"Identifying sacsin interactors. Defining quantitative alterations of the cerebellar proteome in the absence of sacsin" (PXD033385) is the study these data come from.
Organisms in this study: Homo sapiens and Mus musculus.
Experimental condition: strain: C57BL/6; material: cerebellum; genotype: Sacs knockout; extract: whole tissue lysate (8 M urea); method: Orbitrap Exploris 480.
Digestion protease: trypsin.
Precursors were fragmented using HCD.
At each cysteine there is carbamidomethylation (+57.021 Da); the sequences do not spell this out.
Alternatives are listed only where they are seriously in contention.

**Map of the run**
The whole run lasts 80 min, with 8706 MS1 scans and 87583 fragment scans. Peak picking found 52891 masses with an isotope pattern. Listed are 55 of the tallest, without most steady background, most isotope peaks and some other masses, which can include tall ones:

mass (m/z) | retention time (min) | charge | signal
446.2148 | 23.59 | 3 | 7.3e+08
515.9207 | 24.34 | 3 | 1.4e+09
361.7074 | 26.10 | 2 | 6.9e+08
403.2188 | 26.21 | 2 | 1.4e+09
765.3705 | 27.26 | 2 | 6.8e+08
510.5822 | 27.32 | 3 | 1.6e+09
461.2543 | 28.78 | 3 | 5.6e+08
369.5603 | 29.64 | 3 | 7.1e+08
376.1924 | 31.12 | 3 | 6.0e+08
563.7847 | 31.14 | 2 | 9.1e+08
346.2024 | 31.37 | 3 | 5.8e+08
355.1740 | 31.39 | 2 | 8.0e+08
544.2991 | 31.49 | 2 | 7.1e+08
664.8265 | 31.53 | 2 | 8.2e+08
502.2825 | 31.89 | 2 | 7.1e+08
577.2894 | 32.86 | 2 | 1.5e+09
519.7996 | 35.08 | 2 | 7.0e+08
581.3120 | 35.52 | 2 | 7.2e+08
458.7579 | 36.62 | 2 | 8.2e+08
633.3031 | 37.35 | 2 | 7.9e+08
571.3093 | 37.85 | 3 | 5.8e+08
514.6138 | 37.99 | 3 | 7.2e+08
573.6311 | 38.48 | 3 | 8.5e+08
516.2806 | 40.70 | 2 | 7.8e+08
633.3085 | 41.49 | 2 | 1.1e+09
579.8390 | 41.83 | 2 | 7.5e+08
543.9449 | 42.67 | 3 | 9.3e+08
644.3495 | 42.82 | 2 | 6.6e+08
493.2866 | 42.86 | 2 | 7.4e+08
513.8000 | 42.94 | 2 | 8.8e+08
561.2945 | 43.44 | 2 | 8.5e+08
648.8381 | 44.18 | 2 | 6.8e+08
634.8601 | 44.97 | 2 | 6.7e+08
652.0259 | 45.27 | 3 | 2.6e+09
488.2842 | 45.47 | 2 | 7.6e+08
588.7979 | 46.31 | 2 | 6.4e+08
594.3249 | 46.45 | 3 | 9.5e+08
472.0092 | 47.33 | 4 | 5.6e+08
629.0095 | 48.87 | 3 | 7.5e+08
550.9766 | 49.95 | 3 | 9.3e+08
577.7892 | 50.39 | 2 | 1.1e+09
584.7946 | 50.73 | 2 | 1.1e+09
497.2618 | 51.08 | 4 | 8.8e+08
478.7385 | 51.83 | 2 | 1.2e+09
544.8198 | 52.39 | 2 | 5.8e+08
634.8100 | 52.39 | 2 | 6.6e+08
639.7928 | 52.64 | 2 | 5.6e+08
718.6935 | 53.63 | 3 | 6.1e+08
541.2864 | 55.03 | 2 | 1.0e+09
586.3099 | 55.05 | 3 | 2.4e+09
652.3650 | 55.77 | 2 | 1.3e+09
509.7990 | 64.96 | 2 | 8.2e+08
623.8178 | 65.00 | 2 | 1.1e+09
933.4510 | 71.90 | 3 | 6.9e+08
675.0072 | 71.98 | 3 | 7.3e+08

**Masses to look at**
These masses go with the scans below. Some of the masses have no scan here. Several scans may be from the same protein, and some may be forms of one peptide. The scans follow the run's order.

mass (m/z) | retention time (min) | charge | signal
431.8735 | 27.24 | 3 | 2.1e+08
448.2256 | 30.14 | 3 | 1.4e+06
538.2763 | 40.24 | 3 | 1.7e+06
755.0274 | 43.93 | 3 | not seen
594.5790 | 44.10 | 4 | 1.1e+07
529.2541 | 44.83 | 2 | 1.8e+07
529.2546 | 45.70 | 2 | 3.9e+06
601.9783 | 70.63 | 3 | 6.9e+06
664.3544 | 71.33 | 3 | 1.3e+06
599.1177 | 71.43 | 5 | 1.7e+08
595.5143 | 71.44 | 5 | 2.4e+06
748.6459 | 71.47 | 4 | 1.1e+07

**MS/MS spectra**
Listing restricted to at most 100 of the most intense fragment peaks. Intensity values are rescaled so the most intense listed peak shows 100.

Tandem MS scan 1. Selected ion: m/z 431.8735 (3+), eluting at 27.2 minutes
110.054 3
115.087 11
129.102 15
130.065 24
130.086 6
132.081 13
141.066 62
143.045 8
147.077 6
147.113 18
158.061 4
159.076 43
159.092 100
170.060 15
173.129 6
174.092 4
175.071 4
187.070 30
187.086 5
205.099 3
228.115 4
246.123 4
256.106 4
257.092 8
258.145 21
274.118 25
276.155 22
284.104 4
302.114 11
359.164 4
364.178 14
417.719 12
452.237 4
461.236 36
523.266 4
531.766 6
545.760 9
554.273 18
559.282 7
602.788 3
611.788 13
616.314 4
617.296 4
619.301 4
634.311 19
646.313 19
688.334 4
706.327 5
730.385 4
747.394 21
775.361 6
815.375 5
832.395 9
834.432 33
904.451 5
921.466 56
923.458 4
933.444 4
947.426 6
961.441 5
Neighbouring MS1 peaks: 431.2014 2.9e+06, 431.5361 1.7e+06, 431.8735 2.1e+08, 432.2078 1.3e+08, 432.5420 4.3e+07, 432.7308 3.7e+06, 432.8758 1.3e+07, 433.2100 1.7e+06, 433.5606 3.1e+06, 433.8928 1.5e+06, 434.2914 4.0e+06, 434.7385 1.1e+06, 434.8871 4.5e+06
Suggested sequence: ADWSSLSRDEK, near certain
Peak identities: 159.09 is imm(W) | 921.47 is y8 | 159.08 is a2 | 461.24 is y8++ | 834.43 is y7 | 187.07 is b2 | 274.12 is int WS | 276.16 is y2 | 747.39 is y6 | 258.15 is y2-H2O | 634.31 is y5 | 554.27 is y9++ | 147.11 is y1 | 129.10 is y1-H2O | 611.79 is y10++ | 417.72 is y7++ | 302.11 is int DW | 545.76 is y9-NH3++ | 147.08 is int SS-CO | 130.09 is y1-NH3 | 187.09 is y3-H2O++ | 246.12 is int WS-CO | 617.30 is y5-NH3 | 175.07 is int SS | 256.11 is int WS-H2O | 359.16 is int SRD | 602.79 is y10-H2O++

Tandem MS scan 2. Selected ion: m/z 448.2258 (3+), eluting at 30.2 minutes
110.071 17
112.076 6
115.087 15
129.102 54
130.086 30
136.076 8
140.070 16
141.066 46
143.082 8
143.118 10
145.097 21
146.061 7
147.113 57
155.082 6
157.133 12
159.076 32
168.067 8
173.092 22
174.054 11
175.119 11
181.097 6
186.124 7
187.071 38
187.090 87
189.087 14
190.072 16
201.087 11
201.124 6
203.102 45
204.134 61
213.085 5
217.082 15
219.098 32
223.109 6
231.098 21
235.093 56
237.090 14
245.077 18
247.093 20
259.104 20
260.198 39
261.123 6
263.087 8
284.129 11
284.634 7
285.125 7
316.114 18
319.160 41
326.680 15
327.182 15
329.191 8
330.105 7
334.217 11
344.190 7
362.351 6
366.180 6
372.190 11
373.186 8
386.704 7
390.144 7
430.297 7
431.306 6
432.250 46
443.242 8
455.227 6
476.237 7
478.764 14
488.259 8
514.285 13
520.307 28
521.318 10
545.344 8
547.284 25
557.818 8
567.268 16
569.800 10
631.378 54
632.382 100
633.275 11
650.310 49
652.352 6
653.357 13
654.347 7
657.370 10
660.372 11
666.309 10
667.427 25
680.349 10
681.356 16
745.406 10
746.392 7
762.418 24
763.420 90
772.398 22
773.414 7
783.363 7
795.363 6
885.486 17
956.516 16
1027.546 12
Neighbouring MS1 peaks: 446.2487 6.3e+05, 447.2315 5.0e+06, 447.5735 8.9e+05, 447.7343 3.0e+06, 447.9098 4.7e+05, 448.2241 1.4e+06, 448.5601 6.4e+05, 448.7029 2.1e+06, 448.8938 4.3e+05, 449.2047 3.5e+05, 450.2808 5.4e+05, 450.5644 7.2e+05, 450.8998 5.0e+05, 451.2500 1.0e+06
Suggested sequence: ADEAALDHPYLK, near certain
Peak identities: 147.11 is y1 | 129.10 is y1-H2O | 260.20 is y2 | 187.07 is b2 | 159.08 is a2 | 130.09 is y1-NH3 | 520.31 is y4 | 772.40 is y6 | 316.11 is b3 | 110.07 is imm(H) | 885.49 is y7 | 956.52 is y8 | 478.76 is y8++ | 514.29 is y9++ | 1027.55 is y9 | 569.80 is y10-H2O++ | 657.37 is y5 | 329.19 is y5++ | 443.24 is y7++ | 136.08 is imm(Y) | 386.70 is y6++ | 366.18 is int LDH

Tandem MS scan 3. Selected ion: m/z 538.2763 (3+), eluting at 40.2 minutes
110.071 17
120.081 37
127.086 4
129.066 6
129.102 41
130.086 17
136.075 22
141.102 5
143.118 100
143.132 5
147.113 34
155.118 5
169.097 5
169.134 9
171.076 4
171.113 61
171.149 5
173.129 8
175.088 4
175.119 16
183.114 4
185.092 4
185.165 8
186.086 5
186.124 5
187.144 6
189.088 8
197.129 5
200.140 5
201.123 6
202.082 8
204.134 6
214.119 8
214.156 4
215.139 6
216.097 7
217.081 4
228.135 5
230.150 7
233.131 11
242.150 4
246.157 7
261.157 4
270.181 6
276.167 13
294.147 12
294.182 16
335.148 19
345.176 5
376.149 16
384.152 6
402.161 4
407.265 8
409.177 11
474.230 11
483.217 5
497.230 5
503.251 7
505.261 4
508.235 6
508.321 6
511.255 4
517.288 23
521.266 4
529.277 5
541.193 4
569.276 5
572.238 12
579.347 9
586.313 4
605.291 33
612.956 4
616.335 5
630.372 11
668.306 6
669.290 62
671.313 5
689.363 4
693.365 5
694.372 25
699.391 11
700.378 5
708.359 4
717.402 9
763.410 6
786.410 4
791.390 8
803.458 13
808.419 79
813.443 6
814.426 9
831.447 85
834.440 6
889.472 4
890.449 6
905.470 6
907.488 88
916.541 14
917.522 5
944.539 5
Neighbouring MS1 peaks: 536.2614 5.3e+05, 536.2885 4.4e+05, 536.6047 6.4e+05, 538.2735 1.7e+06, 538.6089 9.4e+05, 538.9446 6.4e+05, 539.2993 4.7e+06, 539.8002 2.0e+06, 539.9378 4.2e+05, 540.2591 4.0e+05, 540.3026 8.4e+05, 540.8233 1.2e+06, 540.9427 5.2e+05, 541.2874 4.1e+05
Suggested sequence: NRVFISNIPYDM(ox)K, near certain
Peak identities: 831.45 is b7 | 669.29 is y5 | 129.10 is y1-H2O | 120.08 is imm(F) | 147.11 is y1 | 605.29 is y5-CH4SO | 517.29 is b4 | 136.08 is imm(Y) | 335.15 is y5++ | 130.09 is y1-NH3 | 376.15 is int PYD | 916.54 is a8 | 572.24 is y4 | 294.15 is y2 | 699.39 is b6-H2O | 630.37 is b5 | 409.18 is y3 | 717.40 is b6 | 814.43 is b7-NH3 | 230.15 is y2-CH4SO | 813.44 is b7-H2O | 700.38 is b6-NH3 | 944.54 is b8 | 345.18 is y3-CH4SO

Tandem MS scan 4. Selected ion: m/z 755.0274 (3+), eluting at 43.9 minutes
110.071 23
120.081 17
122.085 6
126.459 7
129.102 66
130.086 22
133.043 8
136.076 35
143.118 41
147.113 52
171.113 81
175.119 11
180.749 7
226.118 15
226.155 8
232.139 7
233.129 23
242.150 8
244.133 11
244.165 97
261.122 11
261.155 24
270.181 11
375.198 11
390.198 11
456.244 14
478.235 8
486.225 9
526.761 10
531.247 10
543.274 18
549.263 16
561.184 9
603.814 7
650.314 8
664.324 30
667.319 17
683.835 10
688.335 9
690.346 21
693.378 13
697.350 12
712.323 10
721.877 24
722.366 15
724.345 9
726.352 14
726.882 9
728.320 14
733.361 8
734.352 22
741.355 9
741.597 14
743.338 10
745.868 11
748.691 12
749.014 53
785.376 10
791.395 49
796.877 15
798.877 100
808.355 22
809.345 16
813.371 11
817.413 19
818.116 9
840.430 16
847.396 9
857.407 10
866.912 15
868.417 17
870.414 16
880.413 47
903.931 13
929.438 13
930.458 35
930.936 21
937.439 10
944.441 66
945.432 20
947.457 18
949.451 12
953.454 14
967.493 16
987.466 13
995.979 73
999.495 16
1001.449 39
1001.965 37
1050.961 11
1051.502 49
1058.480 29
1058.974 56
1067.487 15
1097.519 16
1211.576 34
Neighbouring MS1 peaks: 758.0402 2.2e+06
Suggested sequence: FDRERIELFCTEYQNNK with an M+1 precursor, very likely
Peak identities: 798.88 is b12++ | 944.44 is b14++ | 129.10 is y1-H2O | 1058.97 is b16++ isotope | 749.01 is p-NH3+++ | 147.11 is y1 | 880.41 is b13++ | 1001.45 is b15++ | 136.08 is imm(Y) | 1058.48 is b16++ | 261.16 is y2 | 130.09 is y1-NH3 | 734.35 is b11++ | 120.08 is imm(F) | 929.44 is b7-NH3 | 748.69 is p-H2O+++ | 244.13 is y2-NH3 | 375.20 is y3 | 683.84 is b10++ | 486.23 is y4-NH3 | 133.04 is imm(C(cam)) | 603.81 is b9++
Another precursor seems to contribute: VASQVHAFQENPYTFSPDPK/3 at m/z 754.70, with 171.11 is b2 | 244.17 is y2 | 456.24 is y4 | 543.27 is y5 | 690.35 is y6 | 791.40 is y7 | 840.43 is b8 | 1051.50 is y9 | 1211.58 is b11

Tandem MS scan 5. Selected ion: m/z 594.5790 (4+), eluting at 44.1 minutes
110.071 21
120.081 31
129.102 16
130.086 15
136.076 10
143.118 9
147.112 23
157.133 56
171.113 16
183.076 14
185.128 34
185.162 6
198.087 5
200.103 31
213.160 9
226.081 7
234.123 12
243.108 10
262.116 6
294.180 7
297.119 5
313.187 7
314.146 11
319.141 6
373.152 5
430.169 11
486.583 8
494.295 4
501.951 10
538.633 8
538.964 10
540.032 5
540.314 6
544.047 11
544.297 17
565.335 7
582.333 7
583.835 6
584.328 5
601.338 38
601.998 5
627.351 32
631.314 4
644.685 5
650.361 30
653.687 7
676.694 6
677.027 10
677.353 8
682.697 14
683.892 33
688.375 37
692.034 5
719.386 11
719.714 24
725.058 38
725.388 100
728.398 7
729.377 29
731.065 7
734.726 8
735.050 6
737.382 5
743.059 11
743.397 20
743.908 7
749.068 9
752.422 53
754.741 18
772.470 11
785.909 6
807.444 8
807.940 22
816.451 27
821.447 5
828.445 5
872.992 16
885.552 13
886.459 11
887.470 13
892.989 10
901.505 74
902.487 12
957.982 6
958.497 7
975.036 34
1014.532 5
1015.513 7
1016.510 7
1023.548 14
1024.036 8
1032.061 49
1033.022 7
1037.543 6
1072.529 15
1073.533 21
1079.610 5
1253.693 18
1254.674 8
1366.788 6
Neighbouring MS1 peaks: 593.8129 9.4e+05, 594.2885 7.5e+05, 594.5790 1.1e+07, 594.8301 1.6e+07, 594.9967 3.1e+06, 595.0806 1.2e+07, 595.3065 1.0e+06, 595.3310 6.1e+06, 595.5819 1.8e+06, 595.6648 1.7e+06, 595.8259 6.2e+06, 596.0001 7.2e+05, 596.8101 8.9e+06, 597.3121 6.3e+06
Suggested sequence: IAQNFGLQHLSSGHLLRENLK, near certain
Peak identities: 901.51 is y16++ | 157.13 is a2 | 752.42 is y13++ | 1032.06 is y18++ | 601.34 is y16+++ | 688.38 is y18+++ | 975.04 is y17++ | 185.13 is b2 | 683.89 is y12++ | 627.35 is y11++ | 120.08 is imm(F) | 200.10 is int AQ | 650.36 is y17+++ | 816.45 is y14++ | 147.11 is y1 | 807.94 is y14-NH3++ | 110.07 is imm(H) | 754.74 is y20+++ | 1253.69 is y11 | 872.99 is y15++ | 171.11 is int GL | 129.10 is y1-H2O | 130.09 is y1-NH3 | 1023.55 is y18-NH3++ | 885.55 is y7 | 234.12 is int NF-CO | 314.15 is int AQN | 772.47 is y6 | 892.99 is y16-NH3++ | 501.95 is y13+++ | 243.11 is int QN | 143.12 is int GL-CO | 807.44 is y14-H2O++ | 677.35 is b13++ | 582.33 is y15+++ | 731.07 is y19+++ | 743.91 is y13-NH3++ | 313.19 is b3 | 262.12 is int NF | 540.31 is y9++ | 319.14 is int NFG | 583.84 is y10++ | 1366.79 is y12 | 631.31 is b6

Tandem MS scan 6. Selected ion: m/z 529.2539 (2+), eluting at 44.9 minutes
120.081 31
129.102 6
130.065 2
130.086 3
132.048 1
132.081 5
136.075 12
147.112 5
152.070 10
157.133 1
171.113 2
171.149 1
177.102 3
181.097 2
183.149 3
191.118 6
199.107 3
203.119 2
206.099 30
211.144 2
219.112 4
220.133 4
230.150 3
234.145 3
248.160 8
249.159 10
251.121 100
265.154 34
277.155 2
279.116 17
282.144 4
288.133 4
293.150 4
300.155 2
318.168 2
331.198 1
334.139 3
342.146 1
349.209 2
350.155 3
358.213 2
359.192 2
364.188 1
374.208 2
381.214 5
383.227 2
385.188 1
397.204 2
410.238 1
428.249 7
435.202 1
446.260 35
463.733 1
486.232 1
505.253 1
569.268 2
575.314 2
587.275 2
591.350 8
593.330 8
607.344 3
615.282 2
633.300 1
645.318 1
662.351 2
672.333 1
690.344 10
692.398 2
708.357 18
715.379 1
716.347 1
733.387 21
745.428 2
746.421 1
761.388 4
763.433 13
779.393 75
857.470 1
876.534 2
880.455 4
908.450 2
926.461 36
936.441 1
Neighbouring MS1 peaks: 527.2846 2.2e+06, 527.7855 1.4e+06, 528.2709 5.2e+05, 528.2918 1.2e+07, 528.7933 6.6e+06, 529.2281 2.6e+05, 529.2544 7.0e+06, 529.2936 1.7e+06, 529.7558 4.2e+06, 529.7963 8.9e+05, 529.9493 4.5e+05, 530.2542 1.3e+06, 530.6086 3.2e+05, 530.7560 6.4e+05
Suggested sequence: MFAS(fo)FPTTK, very likely
Peak identities: 251.12 is a2 | 779.39 is y7 | 926.46 is y8 | 446.26 is y4 | 120.08 is imm(F) | 708.36 is y6 | 279.12 is b2 | 690.34 is y6-H2O | 248.16 is y2 | 593.33 is y5 | 428.25 is y4-H2O | 129.10 is y1-H2O | 191.12 is int FA-CO | 147.11 is y1 | 219.11 is int FA | 282.14 is int PTT-H2O | 761.39 is y7-H2O | 350.16 is b3 | 334.14 is int FAS(fo) | 199.11 is int PT | 130.09 is y1-NH3 | 230.15 is y2-H2O | 181.10 is int PT-H2O | 349.21 is y3 | 171.11 is int PT-CO | 300.16 is int PTT | 575.31 is y5-H2O | 908.45 is y8-H2O | 331.20 is y3-H2O | 463.73 is y8++

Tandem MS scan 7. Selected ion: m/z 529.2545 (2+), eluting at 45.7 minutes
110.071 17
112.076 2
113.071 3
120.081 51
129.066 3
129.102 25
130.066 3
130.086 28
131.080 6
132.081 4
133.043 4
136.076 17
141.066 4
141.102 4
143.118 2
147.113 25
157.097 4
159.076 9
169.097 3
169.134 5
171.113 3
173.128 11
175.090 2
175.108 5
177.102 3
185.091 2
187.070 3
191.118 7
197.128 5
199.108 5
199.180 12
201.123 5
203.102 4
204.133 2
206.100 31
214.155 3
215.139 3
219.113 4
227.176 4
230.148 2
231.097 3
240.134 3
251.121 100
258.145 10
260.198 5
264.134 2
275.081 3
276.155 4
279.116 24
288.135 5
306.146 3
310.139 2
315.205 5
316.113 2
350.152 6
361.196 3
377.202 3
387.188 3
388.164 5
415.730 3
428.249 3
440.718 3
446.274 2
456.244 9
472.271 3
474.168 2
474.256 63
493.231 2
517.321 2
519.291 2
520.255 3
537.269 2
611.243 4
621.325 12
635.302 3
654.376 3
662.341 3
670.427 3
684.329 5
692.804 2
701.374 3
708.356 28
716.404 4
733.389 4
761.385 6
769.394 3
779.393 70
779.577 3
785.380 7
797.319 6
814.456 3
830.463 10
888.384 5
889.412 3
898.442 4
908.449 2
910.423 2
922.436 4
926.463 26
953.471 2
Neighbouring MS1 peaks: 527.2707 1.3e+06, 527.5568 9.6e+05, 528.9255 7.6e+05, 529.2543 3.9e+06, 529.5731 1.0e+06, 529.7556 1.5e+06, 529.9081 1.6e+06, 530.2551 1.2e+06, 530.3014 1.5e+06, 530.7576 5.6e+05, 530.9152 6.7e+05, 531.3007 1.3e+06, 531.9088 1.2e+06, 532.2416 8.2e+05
The same precursor as scan 6. A modification may sit on another residue here, which would move the fragments between the two sites. Recurring here: that scan's b2, b3, y1, y6, y7 and y8.
Suggested sequence: MFASFPTT(fo)K, very likely
Peak identities: 251.12 is a2 | 779.39 is y7 | 474.26 is y4 | 120.08 is imm(F) | 708.36 is y6 | 130.09 is y1-NH3 | 926.46 is y8 | 129.10 is y1-H2O | 147.11 is y1 | 279.12 is b2 | 621.33 is y5 | 258.15 is y2-H2O | 456.24 is y4-H2O | 159.08 is int AS | 191.12 is int FA-CO | 761.39 is y7-H2O | 350.15 is b3 | 131.08 is int AS-CO | 288.14 is int FAS-H2O | 199.11 is int PT | 276.16 is y2 | 219.11 is int FA | 203.10 is int TT(fo)-CO | 141.07 is int AS-H2O | 171.11 is int PT-CO | 377.20 is y3 | 520.26 is p-H2O++ | 306.15 is int FAS | 231.10 is int TT(fo) | 908.45 is y8-H2O

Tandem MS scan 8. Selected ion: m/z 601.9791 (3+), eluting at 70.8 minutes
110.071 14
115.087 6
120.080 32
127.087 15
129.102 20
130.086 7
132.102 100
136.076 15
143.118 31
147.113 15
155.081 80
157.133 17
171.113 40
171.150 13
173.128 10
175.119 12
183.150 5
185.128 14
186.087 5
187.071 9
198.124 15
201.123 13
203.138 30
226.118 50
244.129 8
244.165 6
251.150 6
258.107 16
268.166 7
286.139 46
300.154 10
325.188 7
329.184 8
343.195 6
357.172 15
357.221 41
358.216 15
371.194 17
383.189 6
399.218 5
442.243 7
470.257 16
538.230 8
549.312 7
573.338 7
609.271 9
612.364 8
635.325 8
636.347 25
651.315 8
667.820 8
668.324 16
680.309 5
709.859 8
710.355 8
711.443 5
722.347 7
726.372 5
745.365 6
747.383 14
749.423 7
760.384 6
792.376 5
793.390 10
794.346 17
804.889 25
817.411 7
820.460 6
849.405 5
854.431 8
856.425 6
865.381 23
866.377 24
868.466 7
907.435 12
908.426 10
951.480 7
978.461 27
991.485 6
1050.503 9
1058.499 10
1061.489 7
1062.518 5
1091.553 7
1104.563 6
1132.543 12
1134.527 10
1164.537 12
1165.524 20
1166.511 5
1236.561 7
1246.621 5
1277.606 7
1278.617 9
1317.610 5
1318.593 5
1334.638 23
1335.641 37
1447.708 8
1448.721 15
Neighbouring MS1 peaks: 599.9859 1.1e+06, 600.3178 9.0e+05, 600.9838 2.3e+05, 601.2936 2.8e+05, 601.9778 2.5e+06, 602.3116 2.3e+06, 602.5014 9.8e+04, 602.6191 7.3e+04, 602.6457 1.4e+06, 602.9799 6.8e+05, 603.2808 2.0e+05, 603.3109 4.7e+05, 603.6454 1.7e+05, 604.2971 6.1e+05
Suggested sequence: VADALANAAGHLDDLPGAL, near certain
Peak identities: 132.10 is y1 | 226.12 is int PGA | 286.14 is b3 | 171.11 is b2 | 1335.64 is b14 isotope | 143.12 is a2 | 203.14 is y2 | 1334.64 is b14 | 371.19 is int ADAL | 258.11 is int ADA | 470.26 is b5 | 357.17 is b4 | 185.13 is y2-H2O | 110.07 is imm(H) | 300.15 is int DAL | 854.43 is b10 | 1447.71 is b15 | 667.82 is b14++ | 268.17 is int LPG | 817.41 is y17++ | 991.49 is b11 | 1104.56 is b12 | 383.19 is int DLPG | 1317.61 is b14-NH3 | 726.37 is b8 | 1246.62 is y13-NH3

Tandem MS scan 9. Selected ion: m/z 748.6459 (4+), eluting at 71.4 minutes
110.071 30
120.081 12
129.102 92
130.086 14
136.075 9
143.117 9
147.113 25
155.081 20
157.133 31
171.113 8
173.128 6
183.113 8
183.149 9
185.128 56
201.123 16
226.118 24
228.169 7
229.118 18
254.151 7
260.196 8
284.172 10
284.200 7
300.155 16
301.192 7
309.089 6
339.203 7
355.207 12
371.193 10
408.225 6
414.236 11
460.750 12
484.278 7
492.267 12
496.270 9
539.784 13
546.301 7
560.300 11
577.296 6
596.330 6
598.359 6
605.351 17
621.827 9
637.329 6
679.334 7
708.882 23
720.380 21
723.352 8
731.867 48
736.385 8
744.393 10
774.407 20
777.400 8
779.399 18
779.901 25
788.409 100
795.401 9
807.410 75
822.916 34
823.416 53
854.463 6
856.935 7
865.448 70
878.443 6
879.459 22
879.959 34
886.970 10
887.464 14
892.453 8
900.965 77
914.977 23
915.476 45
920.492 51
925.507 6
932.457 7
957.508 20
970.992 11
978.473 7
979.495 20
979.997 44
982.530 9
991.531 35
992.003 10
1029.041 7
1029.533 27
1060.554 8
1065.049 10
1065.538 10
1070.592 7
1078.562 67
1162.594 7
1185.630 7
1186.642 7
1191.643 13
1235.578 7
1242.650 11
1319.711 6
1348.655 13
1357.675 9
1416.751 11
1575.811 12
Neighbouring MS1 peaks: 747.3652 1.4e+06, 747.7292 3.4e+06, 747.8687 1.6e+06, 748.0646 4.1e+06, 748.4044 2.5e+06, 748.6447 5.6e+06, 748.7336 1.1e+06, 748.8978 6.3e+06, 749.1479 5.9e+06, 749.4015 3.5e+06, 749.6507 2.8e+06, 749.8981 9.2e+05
Suggested sequence: KVADALANAAGHLDDLPGALSALSDLHAHK, near certain
Peak identities: 788.41 is b16++ | 129.10 is y1-H2O | 900.97 is b19++ | 807.41 is y7 | 865.45 is b18++ | 1078.56 is y10 | 920.49 is y8 | 731.87 is b15++ | 991.53 is y9 | 110.07 is imm(H) | 779.90 is b16-NH3++ | 147.11 is y1 | 226.12 is int PGA | 708.88 is y14++ | 720.38 is y6 | 957.51 is b20++ | 155.08 is int PG | 229.12 is int LD | 779.40 is b16-H2O++ | 605.35 is y5 | 300.16 is int DAL | 201.12 is int LS | 130.09 is y1-NH3 | 1191.64 is y11 | 539.78 is y10++ | 492.27 is y4 | 1575.81 is b16 | 355.21 is y3 | 460.75 is y8++ | 560.30 is b12++ | 1416.75 is y14 | 414.24 is b4 | 371.19 is int ADAL | 744.39 is p-NH3++++ | 284.17 is y2 | 982.53 is b11 | 143.12 is int VA-CO | 496.27 is y9++ | 892.45 is b19-NH3++ | 1060.55 is y10-H2O | 183.11 is int LS-H2O | 723.35 is b15-NH3++ | 171.11 is int VA | 228.17 is b2 | 856.94 is b18-NH3++ | 339.20 is int LPGA | 598.36 is b6 | 854.46 is b9 | 1319.71 is y13 | 173.13 is int LS-CO | 577.30 is b18+++ | 596.33 is y11++ | 925.51 is b10
Another precursor seems to contribute: LAVEALSSLDGDLSGRYYALK/3 at m/z 747.73, with 185.13 is b2 | 260.20 is y2 | 484.28 is b5 | 1070.59 is y9 | 1185.63 is y10 | 1242.65 is y11 | 1357.68 is y12

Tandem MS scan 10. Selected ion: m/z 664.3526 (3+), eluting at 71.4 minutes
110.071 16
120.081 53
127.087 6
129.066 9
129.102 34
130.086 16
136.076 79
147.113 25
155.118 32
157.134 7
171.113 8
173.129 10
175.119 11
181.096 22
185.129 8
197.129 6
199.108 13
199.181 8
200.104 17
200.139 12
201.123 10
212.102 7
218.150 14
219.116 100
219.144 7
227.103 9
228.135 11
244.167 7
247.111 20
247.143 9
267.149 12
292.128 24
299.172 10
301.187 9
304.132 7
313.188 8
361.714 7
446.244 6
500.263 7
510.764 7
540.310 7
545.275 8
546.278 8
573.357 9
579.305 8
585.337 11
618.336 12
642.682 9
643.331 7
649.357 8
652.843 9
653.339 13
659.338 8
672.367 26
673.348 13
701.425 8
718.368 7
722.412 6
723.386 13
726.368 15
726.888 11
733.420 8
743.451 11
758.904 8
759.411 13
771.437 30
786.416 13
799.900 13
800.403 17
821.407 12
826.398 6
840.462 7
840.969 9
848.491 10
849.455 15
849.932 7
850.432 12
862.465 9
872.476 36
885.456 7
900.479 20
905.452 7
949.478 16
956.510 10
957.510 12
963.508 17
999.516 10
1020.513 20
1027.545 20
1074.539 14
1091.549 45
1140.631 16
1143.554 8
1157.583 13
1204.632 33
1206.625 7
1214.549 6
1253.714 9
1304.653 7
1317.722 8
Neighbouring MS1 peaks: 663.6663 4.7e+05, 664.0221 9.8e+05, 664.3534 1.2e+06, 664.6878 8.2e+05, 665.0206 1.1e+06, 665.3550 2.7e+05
Suggested sequence: SRLLDSVEQDFQLEIAK, near certain
Peak identities: 120.08 is imm(F) | 129.10 is y1-H2O | 771.44 is b7 | 672.37 is b6 | 147.11 is y1 | 900.48 is b8 | 963.51 is y8 | 130.09 is y1-NH3 | 218.15 is y2 | 1074.54 is y9-NH3 | 200.14 is y2-H2O | 585.34 is b5 | 201.12 is y2-NH3 | 848.49 is y7 | 573.36 is y5 | 701.43 is y6 | 1143.55 is b10

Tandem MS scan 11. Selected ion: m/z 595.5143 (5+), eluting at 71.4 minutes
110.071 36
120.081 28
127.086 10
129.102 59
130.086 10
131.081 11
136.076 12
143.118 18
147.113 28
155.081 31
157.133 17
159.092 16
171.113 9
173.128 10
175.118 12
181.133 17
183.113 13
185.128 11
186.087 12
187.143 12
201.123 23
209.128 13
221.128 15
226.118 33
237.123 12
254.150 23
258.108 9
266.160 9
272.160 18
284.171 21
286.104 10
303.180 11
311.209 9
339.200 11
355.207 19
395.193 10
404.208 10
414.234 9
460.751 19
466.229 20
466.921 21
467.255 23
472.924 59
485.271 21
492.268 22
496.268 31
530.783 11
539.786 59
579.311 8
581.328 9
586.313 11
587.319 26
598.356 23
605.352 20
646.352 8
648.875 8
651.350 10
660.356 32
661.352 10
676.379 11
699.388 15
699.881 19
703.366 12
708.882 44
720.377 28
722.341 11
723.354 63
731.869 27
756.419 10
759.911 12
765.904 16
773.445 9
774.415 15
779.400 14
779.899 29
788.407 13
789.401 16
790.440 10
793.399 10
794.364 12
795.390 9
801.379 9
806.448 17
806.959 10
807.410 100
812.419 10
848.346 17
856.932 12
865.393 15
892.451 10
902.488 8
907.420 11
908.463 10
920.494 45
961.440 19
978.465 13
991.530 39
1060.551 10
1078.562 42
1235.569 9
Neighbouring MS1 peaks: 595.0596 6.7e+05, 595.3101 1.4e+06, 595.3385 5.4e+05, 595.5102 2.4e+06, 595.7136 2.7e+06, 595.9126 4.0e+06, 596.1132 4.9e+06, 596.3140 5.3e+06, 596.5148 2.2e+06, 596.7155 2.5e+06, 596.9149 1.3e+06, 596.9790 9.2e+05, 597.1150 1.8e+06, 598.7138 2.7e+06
Suggested sequence: unknown

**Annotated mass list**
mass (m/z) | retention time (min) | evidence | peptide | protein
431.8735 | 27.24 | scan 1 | ADWSSLSRDEK | Cox4i1
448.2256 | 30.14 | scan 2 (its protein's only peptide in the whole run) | ADEAALDHPYLK | Commd3 (rests on one peptide)
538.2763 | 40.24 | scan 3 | NRVFISNIPYDM(ox)K | Myef2
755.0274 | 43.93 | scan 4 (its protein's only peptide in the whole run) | FDRERIELFCTEYQNNK with an M+1 precursor | Commd3 (rests on one peptide)
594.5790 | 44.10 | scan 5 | IAQNFGLQHLSSGHLLRENLK | Ak4
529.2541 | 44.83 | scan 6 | MFAS(fo)FPTTK | Hba (or a close relative)
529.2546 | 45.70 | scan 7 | MFASFPTT(fo)K | Hba (or a close relative)
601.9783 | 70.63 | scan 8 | VADALANAAGHLDDLPGAL | a variant or close relative of Hba
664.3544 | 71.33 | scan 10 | SRLLDSVEQDFQLEIAK | Twf2
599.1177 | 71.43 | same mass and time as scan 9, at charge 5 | KVADALANAAGHLDDLPGALSALSDLHAHK | a variant or close relative of Hba
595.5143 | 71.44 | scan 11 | unknown | -
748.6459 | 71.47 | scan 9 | KVADALANAAGHLDDLPGALSALSDLHAHK | a variant or close relative of Hba

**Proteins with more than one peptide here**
- Scans 2 and 4: 2 peptides of COMM domain-containing protein 3 (Commd3, Q63829). These scans cover residues 41-52 and 92-108 of its 195 residues.
- Scans 6, 7, 8 and 9: 3 peptides of Hemoglobin subunit alpha (Hba, P01942) or of its close relatives.